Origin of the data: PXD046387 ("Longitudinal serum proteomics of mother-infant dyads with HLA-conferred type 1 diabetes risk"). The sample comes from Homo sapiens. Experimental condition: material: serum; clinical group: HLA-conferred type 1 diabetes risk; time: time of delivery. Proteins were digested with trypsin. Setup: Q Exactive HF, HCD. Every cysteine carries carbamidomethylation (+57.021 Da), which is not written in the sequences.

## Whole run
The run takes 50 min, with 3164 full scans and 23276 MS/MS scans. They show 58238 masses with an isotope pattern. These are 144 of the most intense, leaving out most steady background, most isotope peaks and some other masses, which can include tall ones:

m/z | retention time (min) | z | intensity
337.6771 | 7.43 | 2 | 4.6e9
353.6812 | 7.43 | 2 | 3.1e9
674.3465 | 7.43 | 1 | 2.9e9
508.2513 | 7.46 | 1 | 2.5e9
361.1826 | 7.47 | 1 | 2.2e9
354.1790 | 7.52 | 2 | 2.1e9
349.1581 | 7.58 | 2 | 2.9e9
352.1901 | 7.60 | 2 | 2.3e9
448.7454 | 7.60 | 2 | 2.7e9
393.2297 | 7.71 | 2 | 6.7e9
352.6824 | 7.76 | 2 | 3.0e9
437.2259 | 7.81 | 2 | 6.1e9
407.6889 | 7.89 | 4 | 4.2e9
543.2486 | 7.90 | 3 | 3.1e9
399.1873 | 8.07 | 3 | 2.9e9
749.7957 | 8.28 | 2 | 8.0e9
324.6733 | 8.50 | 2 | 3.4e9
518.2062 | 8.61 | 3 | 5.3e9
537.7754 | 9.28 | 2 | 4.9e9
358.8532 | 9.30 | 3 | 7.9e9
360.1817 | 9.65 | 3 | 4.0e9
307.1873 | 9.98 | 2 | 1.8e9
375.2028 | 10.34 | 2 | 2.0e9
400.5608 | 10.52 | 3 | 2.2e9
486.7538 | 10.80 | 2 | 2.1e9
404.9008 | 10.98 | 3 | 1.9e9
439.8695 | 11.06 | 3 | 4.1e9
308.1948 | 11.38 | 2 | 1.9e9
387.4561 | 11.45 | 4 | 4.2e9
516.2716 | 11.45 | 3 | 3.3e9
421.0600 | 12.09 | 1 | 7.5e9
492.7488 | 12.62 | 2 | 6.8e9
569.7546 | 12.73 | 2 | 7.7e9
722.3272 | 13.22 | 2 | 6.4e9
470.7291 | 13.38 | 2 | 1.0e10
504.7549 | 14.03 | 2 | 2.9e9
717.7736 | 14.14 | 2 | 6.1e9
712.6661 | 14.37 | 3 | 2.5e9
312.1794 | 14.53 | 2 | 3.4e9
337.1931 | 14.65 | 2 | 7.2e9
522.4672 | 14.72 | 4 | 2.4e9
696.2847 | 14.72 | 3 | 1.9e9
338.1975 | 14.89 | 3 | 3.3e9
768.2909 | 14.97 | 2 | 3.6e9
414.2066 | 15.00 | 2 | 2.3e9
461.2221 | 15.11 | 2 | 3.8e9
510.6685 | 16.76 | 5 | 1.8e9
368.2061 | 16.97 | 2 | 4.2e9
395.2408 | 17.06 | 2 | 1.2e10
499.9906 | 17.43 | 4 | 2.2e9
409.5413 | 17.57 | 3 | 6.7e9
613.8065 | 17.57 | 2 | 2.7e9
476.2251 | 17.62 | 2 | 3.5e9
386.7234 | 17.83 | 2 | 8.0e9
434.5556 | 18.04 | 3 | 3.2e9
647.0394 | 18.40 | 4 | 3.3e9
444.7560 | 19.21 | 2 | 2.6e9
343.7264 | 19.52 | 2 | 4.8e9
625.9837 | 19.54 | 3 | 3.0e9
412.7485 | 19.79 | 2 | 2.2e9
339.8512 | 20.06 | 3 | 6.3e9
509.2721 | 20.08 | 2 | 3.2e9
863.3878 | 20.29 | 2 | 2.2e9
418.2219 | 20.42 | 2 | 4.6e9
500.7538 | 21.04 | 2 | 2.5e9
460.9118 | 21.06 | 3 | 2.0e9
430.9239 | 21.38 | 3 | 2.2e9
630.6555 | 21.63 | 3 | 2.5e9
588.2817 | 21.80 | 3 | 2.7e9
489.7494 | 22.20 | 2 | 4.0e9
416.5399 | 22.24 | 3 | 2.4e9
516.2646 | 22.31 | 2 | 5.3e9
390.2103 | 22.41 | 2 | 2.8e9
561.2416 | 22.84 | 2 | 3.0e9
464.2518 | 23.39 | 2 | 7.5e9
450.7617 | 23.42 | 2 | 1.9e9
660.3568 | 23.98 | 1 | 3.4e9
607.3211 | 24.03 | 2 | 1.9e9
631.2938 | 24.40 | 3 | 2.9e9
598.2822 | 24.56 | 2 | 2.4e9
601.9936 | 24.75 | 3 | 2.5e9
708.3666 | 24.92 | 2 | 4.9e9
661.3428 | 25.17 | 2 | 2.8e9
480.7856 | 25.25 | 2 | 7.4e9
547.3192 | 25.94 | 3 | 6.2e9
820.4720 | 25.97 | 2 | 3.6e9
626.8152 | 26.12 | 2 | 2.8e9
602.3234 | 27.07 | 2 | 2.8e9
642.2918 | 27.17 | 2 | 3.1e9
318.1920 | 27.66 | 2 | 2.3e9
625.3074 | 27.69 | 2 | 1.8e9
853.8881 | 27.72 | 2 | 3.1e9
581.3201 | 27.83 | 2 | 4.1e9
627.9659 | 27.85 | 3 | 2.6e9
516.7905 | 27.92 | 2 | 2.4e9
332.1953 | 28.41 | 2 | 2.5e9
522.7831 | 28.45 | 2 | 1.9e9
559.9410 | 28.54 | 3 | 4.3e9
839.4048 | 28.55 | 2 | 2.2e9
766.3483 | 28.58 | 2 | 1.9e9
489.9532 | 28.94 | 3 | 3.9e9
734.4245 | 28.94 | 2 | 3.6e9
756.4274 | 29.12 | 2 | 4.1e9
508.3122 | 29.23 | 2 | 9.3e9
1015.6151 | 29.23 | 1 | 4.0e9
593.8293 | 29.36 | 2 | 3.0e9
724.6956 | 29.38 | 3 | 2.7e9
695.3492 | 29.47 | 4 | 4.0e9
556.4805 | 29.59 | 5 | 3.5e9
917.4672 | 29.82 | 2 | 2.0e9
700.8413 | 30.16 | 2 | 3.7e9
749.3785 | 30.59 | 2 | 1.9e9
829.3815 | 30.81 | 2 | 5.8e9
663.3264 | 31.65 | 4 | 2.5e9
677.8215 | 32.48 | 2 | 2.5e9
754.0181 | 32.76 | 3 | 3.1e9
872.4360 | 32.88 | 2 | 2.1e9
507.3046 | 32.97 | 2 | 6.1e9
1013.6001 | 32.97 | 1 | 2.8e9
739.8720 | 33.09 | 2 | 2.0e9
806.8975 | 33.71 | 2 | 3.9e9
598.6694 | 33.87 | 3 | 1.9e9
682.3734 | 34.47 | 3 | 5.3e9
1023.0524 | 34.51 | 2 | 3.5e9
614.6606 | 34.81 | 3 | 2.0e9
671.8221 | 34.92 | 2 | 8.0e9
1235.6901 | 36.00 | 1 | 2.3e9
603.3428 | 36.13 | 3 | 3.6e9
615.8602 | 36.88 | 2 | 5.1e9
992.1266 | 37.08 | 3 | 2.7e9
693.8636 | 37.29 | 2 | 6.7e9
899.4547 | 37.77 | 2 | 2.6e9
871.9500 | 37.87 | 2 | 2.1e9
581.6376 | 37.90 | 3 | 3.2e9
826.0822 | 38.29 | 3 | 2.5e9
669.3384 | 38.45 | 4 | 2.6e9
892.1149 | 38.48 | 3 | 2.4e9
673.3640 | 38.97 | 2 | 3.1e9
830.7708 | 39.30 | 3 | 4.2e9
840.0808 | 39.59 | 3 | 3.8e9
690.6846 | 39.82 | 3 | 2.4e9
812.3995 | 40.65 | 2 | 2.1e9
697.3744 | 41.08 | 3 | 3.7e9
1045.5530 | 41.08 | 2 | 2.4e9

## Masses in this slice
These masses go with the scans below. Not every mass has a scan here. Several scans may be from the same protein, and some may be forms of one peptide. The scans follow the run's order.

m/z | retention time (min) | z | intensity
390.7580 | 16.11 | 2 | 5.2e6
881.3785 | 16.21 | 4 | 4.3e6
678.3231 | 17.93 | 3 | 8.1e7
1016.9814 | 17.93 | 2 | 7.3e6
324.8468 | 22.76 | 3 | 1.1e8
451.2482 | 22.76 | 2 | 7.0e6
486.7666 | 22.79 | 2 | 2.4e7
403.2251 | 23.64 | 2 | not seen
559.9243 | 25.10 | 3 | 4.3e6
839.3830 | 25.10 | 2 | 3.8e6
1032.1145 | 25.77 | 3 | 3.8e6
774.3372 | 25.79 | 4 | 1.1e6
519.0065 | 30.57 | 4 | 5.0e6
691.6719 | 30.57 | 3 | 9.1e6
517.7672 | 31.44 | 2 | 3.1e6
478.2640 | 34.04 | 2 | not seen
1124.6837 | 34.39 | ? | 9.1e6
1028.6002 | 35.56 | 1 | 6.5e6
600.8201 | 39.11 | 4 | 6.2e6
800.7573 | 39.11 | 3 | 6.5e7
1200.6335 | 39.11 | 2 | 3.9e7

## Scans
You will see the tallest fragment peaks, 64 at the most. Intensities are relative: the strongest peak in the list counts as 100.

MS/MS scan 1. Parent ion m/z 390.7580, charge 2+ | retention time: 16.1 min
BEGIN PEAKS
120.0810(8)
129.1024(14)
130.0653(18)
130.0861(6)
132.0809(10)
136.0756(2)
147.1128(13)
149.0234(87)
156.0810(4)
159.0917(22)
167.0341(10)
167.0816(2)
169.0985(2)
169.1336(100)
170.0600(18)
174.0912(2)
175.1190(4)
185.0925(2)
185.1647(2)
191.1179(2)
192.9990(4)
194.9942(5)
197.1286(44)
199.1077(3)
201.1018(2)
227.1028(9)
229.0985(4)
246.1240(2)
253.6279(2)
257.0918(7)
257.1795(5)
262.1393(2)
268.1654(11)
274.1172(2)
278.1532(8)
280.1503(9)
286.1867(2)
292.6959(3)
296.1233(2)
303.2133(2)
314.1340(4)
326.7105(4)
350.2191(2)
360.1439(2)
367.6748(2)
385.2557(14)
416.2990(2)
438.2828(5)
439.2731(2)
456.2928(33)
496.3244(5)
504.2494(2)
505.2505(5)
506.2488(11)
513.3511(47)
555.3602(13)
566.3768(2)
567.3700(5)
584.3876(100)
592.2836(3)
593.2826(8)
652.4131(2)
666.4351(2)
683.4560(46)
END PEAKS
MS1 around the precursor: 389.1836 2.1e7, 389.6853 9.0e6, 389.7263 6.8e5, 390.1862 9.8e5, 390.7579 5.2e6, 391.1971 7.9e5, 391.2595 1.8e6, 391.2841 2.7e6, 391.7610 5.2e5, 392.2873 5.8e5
What each peak is: 129.10 y1-18 | 130.09 y1-17 | 147.11 y1 | 169.10 int AP | 169.13 a2 | 197.13 b2 | 257.18 y4^2 | 268.17 b3 | 286.19 y2-17 | 292.70 y5^2 | 303.21 y2 | 416.30 y3 | 438.28 int APLR | 496.32 y4-17 | 513.35 y4 | 584.39 y5 | 666.44 y6-17 | 683.46 y6
Possible sequences:
1) PVAPLRK (99%)
Protein: Complement C1s subcomponent (C1S, P09871)

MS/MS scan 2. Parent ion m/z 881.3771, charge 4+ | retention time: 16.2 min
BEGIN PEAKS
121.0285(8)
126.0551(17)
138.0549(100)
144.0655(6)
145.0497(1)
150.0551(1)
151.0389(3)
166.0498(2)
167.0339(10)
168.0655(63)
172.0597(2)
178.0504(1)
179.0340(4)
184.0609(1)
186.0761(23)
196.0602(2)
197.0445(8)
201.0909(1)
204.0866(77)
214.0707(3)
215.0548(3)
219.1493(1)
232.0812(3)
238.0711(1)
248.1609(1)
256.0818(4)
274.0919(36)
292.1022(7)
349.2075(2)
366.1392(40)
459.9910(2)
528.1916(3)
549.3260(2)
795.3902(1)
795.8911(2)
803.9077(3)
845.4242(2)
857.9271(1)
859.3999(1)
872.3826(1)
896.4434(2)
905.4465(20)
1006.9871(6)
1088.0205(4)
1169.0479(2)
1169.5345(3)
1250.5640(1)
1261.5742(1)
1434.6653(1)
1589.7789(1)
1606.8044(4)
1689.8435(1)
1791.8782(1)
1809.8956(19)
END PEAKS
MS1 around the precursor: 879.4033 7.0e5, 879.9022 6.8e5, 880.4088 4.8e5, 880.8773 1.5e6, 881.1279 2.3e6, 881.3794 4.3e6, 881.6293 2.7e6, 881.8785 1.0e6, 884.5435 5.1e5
What each peak is: 138.05 HexNAc fragment | 144.07 HexNAc fragment | 168.07 HexNAc-2H2O | 186.08 HexNAc-H2O | 204.09 HexNAc | 219.15 a2 | 248.16 y2 | 274.09 NeuAc-H2O | 292.10 NeuAc | 349.21 y3 | 366.14 HexHexNAc | 528.19 Hex2HexNAc | 549.33 y5 | 803.91 Y0^2 | 905.45 Y1^2 | 1006.99 Y2^2 | 1088.02 Y3^2 | 1169.05 Y4^2 | 1606.80 Y0 | 1809.90 Y1
Possible sequences:
1) FVEGSHN[Glycan:HexNAc4Hex5NeuAc1]STVSLTTK with an M+2 precursor (90%)
Protein: Apolipoprotein B-100 (APOB, P04114)

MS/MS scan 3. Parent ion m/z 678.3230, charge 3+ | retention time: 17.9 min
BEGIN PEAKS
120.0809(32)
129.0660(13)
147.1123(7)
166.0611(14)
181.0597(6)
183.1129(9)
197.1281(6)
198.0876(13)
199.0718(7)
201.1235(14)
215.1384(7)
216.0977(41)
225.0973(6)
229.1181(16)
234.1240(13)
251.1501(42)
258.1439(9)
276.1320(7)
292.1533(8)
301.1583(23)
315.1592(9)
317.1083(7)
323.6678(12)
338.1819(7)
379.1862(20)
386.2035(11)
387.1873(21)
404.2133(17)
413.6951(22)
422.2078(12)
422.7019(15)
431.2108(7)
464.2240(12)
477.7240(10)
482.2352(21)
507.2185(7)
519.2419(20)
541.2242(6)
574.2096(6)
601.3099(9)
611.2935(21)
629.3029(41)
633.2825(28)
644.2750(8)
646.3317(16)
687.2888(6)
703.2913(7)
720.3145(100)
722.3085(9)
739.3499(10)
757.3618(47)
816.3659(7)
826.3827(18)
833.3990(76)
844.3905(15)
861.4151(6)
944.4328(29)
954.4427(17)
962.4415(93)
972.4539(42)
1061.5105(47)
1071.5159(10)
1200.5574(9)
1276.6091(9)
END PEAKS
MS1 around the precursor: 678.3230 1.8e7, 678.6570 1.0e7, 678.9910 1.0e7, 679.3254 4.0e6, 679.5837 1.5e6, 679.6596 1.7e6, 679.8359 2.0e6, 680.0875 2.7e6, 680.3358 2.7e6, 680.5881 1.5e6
What each peak is: 120.08 F immonium | 147.11 y1 | 183.11 int LS-18 | 198.09 int QS-18 | 201.12 int LS | 216.10 int QS | 225.10 int HS | 229.12 int VE | 251.15 b2 | 258.14 y2-18 | 276.13 int FQ | 315.16 b6^2 | 317.11 int SND | 338.18 b3 | 379.19 b7^2 | 386.20 y3-18 | 387.19 y3-17 | 404.21 y3 | 413.70 b8-18^2 | 422.70 b8^2 | 464.22 b5-18 | 477.72 b9-18^2 | 482.24 b5 | 519.24 y4 | 601.31 a6 | 611.29 b6-18 | 629.30 b6 | 633.28 y5 | 703.29 y6-17 | 720.31 y6 | 739.35 b7-18 | 757.36 b7 | 816.37 y7-17 | 826.38 b8-18 | 833.40 y7 | 844.39 b8 | 944.43 y8-18 | 954.44 b9-18 | 962.44 y8 | 972.45 b9 | 1061.51 y9 | 1071.52 b10 | 1200.56 b11 | 1276.61 y11
Possible sequences:
1) IHSGSFQSQVELSNDQEK (99%)
Protein: Apolipoprotein B-100 (APOB, P04114)

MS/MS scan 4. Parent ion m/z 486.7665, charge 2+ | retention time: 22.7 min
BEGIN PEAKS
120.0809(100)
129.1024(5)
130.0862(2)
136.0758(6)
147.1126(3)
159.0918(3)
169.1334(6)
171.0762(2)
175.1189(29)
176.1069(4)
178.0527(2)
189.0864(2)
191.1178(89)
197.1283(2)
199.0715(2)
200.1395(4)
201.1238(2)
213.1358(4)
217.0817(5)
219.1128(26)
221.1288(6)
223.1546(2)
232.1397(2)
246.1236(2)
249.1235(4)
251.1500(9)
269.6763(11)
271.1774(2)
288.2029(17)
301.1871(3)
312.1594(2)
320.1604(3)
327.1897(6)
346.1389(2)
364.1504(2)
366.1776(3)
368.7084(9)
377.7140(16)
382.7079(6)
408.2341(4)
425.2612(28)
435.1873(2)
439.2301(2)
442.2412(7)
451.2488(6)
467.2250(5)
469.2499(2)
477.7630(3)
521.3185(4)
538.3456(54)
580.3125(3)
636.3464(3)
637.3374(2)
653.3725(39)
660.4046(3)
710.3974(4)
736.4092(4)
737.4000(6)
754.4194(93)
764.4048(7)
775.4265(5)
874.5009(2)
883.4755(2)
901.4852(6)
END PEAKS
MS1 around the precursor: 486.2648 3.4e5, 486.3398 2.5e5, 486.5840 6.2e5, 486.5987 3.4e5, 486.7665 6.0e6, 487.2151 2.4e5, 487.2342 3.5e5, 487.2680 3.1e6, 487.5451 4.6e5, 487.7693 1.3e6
What each peak is: 120.08 F immonium | 175.12 y1 | 189.09 int TD-28 | 191.12 a2 | 199.07 int TD-18 | 217.08 int TD | 219.11 b2 | 221.13 int FT-28 | 223.15 int LH-28 | 249.12 int FT | 251.15 int LH | 269.68 y4^2 | 271.18 y2-17 | 288.20 y2 | 320.16 b3 | 327.19 y5^2 | 346.14 int FTD-18 | 364.15 int FTD | 366.18 int DLH | 368.71 y6-18^2 | 377.71 y6^2 | 408.23 y3-17 | 425.26 y3 | 435.19 b4 | 442.24 y7-18^2 | 451.25 y7^2 | 467.23 int TDLH | 477.76 prec-18^2 | 521.32 y4-17 | 538.35 y4 | 636.35 y5-17 | 653.37 y5 | 736.41 y6-18 | 737.40 y6-17 | 754.42 y6 | 883.48 y7-18 | 901.49 y7
Possible sequences:
1) AFTDLHLR (99%)
Protein: Apolipoprotein B-100 (APOB, P04114)

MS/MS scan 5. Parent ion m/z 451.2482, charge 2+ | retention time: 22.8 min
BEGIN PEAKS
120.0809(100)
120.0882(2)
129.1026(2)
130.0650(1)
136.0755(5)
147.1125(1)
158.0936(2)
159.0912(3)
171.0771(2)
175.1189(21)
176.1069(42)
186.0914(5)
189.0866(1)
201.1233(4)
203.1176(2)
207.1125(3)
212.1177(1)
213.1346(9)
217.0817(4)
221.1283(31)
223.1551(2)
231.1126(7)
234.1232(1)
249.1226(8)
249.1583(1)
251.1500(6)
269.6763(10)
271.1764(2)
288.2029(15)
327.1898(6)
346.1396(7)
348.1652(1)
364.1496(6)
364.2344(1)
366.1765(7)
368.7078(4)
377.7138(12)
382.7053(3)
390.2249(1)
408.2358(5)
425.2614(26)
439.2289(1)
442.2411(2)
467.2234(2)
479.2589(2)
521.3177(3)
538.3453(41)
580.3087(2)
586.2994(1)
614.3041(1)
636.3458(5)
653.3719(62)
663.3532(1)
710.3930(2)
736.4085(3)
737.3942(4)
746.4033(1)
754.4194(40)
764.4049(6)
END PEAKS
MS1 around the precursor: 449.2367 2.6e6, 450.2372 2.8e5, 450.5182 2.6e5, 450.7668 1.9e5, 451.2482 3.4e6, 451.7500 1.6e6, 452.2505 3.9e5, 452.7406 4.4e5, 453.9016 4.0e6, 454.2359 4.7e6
Compared with scan 4, the neutral mass is about 71.04 Da lighter. The two peak together, so the shorter may have broken off the longer in the ion source. The peaks in common include that scan's y2, y3, y4, y4^2, y5, y5^2, y6 and y6^2. Moved by the same mass: that scan's b3 to 249.12 (b2 here), b4 to 364.15 (b3 here).
What each peak is: 120.08 F immonium | 158.09 y1-17 | 175.12 y1 | 189.09 int TD-28 | 217.08 int TD | 221.13 a2 | 223.16 int LH-28 | 231.11 b2-18 | 249.12 b2 | 251.15 int LH | 269.68 y4^2 | 271.18 y2-17 | 288.20 y2 | 327.19 y5^2 | 346.14 b3-18 | 364.15 b3 | 364.23 int LHL | 366.18 int DLH | 368.71 y6-18^2 | 377.71 y6^2 | 408.24 y3-17 | 425.26 y3 | 442.24 prec-18^2 | 467.22 int TDLH | 479.26 int DLHL | 521.32 y4-17 | 538.35 y4 | 636.35 y5-17 | 653.37 y5 | 736.41 y6-18 | 737.39 y6-17 | 754.42 y6
Possible sequences:
1) FTDLHLR (99%)
Protein: Apolipoprotein B-100 (APOB, P04114)

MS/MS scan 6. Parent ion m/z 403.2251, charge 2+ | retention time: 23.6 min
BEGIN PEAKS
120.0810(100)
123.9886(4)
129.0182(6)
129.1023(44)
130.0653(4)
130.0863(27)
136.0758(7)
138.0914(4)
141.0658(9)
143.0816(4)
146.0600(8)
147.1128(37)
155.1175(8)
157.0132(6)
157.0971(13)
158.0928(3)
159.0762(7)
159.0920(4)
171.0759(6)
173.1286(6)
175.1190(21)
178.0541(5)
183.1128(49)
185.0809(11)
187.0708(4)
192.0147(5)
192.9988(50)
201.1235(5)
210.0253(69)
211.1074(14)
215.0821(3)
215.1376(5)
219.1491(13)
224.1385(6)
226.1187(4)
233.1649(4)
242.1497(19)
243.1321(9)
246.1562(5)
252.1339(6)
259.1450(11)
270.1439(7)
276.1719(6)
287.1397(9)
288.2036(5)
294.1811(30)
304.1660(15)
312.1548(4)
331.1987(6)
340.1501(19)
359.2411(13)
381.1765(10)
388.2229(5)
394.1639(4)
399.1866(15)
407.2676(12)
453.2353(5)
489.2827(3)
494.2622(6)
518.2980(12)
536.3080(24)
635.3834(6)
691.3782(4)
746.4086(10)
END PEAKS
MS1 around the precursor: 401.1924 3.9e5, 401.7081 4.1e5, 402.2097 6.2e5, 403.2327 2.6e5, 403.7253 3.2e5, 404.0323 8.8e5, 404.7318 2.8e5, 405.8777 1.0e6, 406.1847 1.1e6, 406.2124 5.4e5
What each peak is: 120.08 F immonium | 129.10 y1-18 | 130.09 y1-17 | 143.08 a2 | 147.11 y1 | 171.08 b2 | 242.15 a3 | 252.13 b3-18 | 270.14 b3 | 276.17 y2-18 | 294.18 y2 | 312.15 int T[Dehydrated]VE | 381.18 b4-18 | 399.19 b4 | 407.27 y3 | 494.26 b5-18 | 518.30 y4-18 | 536.31 y4 | 635.38 y5
Possible sequences:
1) ST[Dehydrated]VELFK (45%)
2) S[Dehydrated]TVELFK (35%)
3) ST[Dehydrated]VEIFK (10%)
Protein: Serum paraoxonase/arylesterase 1 (PON1, P27169) (or a close relative)

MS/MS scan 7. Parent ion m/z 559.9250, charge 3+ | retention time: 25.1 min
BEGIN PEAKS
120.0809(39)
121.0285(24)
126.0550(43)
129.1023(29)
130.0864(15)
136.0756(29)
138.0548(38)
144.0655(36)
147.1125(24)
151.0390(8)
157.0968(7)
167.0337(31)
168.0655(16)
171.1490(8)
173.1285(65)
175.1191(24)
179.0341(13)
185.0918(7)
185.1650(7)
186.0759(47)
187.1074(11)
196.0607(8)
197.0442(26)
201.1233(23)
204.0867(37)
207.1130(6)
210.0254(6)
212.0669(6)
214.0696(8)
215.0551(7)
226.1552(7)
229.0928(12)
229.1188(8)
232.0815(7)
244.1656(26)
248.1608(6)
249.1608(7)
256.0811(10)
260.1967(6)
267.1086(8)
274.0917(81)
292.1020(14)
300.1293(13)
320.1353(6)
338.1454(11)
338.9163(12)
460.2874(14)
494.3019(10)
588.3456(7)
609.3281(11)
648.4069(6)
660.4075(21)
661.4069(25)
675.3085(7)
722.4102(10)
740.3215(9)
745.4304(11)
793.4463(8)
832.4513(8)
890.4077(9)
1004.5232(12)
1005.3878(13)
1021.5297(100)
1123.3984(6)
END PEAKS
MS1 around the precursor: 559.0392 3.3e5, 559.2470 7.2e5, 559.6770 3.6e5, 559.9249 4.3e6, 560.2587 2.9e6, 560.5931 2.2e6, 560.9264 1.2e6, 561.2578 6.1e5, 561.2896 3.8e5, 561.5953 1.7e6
What each peak is: 120.08 F immonium | 129.10 y1-18 | 130.09 y1-17 | 138.05 HexNAc fragment | 144.07 HexNAc fragment | 147.11 y1 | 168.07 HexNAc-2H2O | 173.13 int VT-28 | 186.08 HexNAc-H2O | 201.12 int VT | 204.09 HexNAc | 212.07 b2-17 | 229.09 b2 | 229.12 int LD | 248.16 y2 | 274.09 NeuAc-H2O | 292.10 NeuAc | 300.13 b3 | 494.30 y4 | 609.33 y5 | 675.31 b6 | 722.41 y6 | 793.45 y7 | 1021.53 Y0
Possible sequences:
1) NNALDFVT[Glycan:O-HexNAc1Hex1NeuAc1]K (90%)
Protein: Apolipoprotein B-100 (APOB, P04114)

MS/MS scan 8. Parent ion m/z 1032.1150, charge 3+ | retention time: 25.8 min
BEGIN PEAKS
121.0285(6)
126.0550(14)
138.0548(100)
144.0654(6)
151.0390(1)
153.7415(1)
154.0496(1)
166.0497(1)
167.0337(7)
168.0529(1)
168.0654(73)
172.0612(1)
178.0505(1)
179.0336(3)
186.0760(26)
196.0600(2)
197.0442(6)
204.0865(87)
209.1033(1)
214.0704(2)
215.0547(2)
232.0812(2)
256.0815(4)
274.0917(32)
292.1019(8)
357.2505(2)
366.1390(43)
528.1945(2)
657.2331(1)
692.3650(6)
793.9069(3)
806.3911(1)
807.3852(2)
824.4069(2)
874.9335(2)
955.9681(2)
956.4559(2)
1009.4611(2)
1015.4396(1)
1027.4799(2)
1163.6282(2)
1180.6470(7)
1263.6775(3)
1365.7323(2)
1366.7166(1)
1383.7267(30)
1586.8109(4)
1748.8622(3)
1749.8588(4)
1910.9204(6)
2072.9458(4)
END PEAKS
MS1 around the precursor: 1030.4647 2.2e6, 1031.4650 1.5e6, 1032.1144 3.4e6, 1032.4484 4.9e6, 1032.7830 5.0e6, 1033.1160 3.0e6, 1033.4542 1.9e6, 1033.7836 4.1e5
What each peak is: 138.05 HexNAc fragment | 144.07 HexNAc fragment | 168.07 HexNAc-2H2O | 186.08 HexNAc-H2O | 204.09 HexNAc | 209.10 b2 | 274.09 NeuAc-H2O | 292.10 NeuAc | 357.25 y3 | 366.14 HexHexNAc | 528.19 Hex2HexNAc | 657.23 HexHexNAcNeuAc | 692.37 Y1^2 | 793.91 Y2^2 | 806.39 b7-18 | 807.39 b7-17 | 824.41 b7 | 874.93 Y3^2 | 955.97 Y4^2 | 1180.65 Y0 | 1383.73 Y1 | 1586.81 Y2 | 1748.86 Y3 | 1749.86 Y3 13C | 1910.92 Y4 | 2072.95 Y5
Possible sequences:
1) HAN[Glycan:HexNAc4Hex5NeuAc1]WTLTPLK (90%)
Protein: Serum paraoxonase/arylesterase 1 (PON1, P27169)

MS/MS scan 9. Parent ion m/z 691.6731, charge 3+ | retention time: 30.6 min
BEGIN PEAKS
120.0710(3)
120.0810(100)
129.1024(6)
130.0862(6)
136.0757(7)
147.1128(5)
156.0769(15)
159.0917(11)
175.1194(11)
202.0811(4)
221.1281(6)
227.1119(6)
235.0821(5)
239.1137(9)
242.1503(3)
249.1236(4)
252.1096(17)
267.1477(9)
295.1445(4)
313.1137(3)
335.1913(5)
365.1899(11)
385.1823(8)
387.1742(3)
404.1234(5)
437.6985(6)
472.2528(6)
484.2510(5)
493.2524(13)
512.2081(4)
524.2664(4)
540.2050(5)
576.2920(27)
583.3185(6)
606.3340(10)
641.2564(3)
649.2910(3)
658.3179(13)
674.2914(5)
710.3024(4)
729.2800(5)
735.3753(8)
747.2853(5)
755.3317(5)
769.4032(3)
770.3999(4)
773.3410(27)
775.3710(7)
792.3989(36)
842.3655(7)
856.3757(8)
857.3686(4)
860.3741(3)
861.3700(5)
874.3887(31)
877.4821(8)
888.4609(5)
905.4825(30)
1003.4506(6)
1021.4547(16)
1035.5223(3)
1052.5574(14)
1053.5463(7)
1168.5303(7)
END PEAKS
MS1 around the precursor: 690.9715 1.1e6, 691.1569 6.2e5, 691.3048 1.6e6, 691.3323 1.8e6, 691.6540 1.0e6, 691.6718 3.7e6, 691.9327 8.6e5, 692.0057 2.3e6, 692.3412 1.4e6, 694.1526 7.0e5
What each peak is: 120.08 F immonium | 129.10 y1-18 | 130.09 y1-17 | 147.11 y1 | 159.09 y3-18^2 | 221.13 int FT-28 | 235.08 b2-17 | 239.11 int HT | 242.15 int LQ | 249.12 int FT | 252.11 b2 | 267.15 int FF-28 | 295.14 int FF | 335.19 y3 | 365.19 b3 | 387.17 y7^2 | 437.70 y8^2 | 472.25 y4 | 493.25 b4 | 606.33 b5 | 658.32 y6 | 735.38 b6 | 755.33 y7-18 | 773.34 y7 | 775.37 b7-17 | 792.40 b7 | 856.38 y8-18 | 857.37 y8-17 | 874.39 y8 | 877.48 a8 | 888.46 b8-17 | 905.48 b8 | 1003.45 y9-18 | 1021.45 y9 | 1035.52 b9-17 | 1052.56 b9 | 1168.53 y10
Possible sequences:
1) NHLQLEGLFFTN[Deamidated]GEHTSK (99%)
Protein: Apolipoprotein B-100 (APOB, P04114)

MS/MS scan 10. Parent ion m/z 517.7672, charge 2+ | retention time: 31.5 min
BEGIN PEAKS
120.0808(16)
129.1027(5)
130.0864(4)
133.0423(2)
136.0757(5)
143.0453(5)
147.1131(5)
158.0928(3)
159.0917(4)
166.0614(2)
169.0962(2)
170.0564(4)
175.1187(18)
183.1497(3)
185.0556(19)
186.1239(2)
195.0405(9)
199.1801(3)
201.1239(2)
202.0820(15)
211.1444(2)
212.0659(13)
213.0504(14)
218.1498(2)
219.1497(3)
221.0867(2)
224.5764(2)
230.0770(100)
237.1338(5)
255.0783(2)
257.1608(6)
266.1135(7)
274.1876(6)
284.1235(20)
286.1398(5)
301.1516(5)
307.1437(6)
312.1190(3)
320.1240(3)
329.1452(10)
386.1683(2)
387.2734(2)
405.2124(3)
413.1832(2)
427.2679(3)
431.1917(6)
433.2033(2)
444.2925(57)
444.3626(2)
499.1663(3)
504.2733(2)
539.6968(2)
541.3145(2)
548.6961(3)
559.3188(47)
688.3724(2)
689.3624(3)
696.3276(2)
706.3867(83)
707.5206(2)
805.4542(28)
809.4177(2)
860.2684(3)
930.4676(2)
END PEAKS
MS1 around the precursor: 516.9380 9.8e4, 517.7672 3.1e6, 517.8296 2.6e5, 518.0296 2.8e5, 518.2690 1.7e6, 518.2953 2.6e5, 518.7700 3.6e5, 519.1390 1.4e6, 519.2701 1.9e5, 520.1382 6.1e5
What each peak is: 120.08 F immonium | 158.09 y1-17 | 175.12 y1 | 202.08 a2 | 212.07 b2-18 | 213.05 b2-17 | 230.08 b2 | 257.16 y2-17 | 274.19 y2 | 286.14 int DGL | 301.15 a3 | 312.12 b3-17 | 320.12 int FDG | 329.15 b3 | 387.27 y3 | 427.27 y4-17 | 444.29 y4 | 541.31 y5-18 | 559.32 y5 | 688.37 y6-18 | 689.36 y6-17 | 706.39 y6 | 805.45 y7
Possible sequences:
1) DNVFDGLVR (99%)
Protein: Apolipoprotein B-100 (APOB, P04114)

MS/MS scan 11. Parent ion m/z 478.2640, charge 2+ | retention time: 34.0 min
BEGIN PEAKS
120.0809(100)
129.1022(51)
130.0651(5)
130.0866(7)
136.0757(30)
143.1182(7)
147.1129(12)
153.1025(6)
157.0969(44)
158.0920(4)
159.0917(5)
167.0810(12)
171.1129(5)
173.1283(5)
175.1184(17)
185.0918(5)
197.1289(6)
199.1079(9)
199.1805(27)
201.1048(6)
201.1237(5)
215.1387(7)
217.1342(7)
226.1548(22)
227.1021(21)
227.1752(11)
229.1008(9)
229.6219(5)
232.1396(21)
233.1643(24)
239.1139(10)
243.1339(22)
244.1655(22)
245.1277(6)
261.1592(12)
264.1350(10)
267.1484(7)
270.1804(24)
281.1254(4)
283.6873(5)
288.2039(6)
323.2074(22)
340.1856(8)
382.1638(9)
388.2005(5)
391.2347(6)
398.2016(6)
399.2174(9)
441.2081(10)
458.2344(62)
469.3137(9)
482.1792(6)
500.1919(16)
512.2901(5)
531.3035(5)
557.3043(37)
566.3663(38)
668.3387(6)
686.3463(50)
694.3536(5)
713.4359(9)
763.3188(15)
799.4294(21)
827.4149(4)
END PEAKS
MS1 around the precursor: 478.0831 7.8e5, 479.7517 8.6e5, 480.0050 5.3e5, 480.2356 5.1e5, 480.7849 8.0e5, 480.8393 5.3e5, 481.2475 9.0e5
What each peak is: 129.10 a1 | 157.10 b1 | 158.09 y1-17 | 175.12 y1 | 229.62 y4^2 | 232.14 y2 | 270.18 b2 | 441.21 y4-17 | 458.23 y4 | 557.30 y5 | 668.34 y6-18 | 686.35 y6 | 799.43 y7
Possible sequences:
1) [Carbamyl]-LLEVPEGR (90%)
Protein: Complement C1s subcomponent (C1S, P09871) (or a close relative)

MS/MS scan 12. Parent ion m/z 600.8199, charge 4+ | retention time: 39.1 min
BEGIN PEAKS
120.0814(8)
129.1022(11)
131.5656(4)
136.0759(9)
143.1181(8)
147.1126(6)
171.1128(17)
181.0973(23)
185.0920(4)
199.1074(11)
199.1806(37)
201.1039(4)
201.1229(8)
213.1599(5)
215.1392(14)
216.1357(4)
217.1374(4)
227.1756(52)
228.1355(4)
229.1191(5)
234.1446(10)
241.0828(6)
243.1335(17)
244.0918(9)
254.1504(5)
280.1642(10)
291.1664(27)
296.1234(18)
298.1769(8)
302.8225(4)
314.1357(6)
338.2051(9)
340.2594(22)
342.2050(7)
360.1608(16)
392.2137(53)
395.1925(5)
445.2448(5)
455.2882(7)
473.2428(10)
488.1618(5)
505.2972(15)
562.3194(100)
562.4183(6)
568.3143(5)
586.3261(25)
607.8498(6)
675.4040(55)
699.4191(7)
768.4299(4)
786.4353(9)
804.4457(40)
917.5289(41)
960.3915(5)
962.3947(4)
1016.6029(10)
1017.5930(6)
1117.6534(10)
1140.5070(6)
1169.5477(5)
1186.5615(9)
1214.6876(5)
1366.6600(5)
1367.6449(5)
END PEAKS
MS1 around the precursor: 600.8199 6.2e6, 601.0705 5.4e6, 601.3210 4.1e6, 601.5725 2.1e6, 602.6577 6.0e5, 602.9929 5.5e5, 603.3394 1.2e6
What each peak is: 129.10 y1-18 | 143.12 int LG-28 | 147.11 y1 | 171.11 int LG | 181.10 int PT-18 | 199.11 int PT | 199.18 a2 | 201.12 int TV | 213.16 int VL | 215.14 int IT | 216.14 y2-18 | 227.18 b2 | 228.14 int LN | 229.12 int DL | 234.14 y2 | 243.13 int LE | 244.09 int NE | 280.16 int PTV-18 | 291.17 y3 | 296.12 int DPT-18 | 298.18 int PTV | 314.14 int DPT | 338.21 y7^2 | 340.26 b3 | 342.21 int VLE | 360.16 int LMD | 392.21 y4 | 455.29 int VLEL | 473.24 int LLMD | 488.16 int NEED | 505.30 y5 | 562.32 y6 | 568.31 b5-18 | 586.33 b5 | 607.85 y12^2 | 675.40 y7 | 786.44 y8-18 | 804.45 y8 | 917.53 y9 | 1016.60 y10 | 1117.65 y11 | 1169.55 b10-17 | 1186.56 b10 | 1214.69 y12 | 1366.66 b12-18 | 1367.64 b12-17
Possible sequences:
1) ILLMDLNEEDPTVLELGITGSK (99%)
Protein: Serum paraoxonase/arylesterase 1 (PON1, P27169)

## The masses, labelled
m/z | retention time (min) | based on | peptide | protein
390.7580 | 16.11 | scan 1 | PVAPLRK | C1S
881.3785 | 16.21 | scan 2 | FVEGSHN[Glycan:HexNAc4Hex5NeuAc1]STVSLTTK with an M+2 precursor | APOB
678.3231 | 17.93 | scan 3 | IHSGSFQSQVELSNDQEK | APOB
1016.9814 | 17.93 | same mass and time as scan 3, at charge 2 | IHSGSFQSQVELSNDQEK | APOB
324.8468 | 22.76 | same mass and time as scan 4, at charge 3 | AFTDLHLR | APOB
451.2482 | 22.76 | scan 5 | FTDLHLR | APOB
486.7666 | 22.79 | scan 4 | AFTDLHLR | APOB
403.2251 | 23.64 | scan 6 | ST[Dehydrated]VELFK (site uncertain) | PON1 (or a close relative)
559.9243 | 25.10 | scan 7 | NNALDFVT[Glycan:O-HexNAc1Hex1NeuAc1]K | APOB
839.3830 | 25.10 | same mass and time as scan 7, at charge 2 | NNALDFVT[Glycan:O-HexNAc1Hex1NeuAc1]K | APOB
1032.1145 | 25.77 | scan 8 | HAN[Glycan:HexNAc4Hex5NeuAc1]WTLTPLK | PON1
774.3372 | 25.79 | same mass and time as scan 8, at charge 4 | HAN[Glycan:HexNAc4Hex5NeuAc1]WTLTPLK | PON1
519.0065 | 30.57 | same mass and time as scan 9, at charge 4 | NHLQLEGLFFTN[Deamidated]GEHTSK | APOB
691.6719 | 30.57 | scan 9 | NHLQLEGLFFTN[Deamidated]GEHTSK | APOB
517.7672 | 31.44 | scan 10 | DNVFDGLVR | APOB
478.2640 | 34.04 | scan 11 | [Carbamyl]-LLEVPEGR | C1S (or a close relative)
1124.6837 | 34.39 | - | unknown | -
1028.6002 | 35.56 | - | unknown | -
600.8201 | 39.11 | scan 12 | ILLMDLNEEDPTVLELGITGSK | PON1
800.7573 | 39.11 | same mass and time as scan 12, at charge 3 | ILLMDLNEEDPTVLELGITGSK | PON1
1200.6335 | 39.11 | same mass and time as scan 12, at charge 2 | ILLMDLNEEDPTVLELGITGSK | PON1

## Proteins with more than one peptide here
- Scans 1 and 11: 2 peptides of Complement C1s subcomponent (C1S, P09871). These scans cover residues 516-523 and 588-594 of its 688 residues. 1 of the peptides could also come from a close relative.
- Scans 2, 3, 4, 5, 7, 9 and 10: 7 peptides of Apolipoprotein B-100 (APOB, P04114). These scans cover residues 3213-3221, 3405-3419, 3569-3586, 3639-3656, 3982-3989 and 4169-4177 of its 4563 residues.
- Scans 6, 8 and 12: 3 peptides of Serum paraoxonase/arylesterase 1 (PON1, P27169). These scans cover residues 85-106, 139-145 and 251-260 of its 355 residues. 1 of the peptides could also come from a close relative.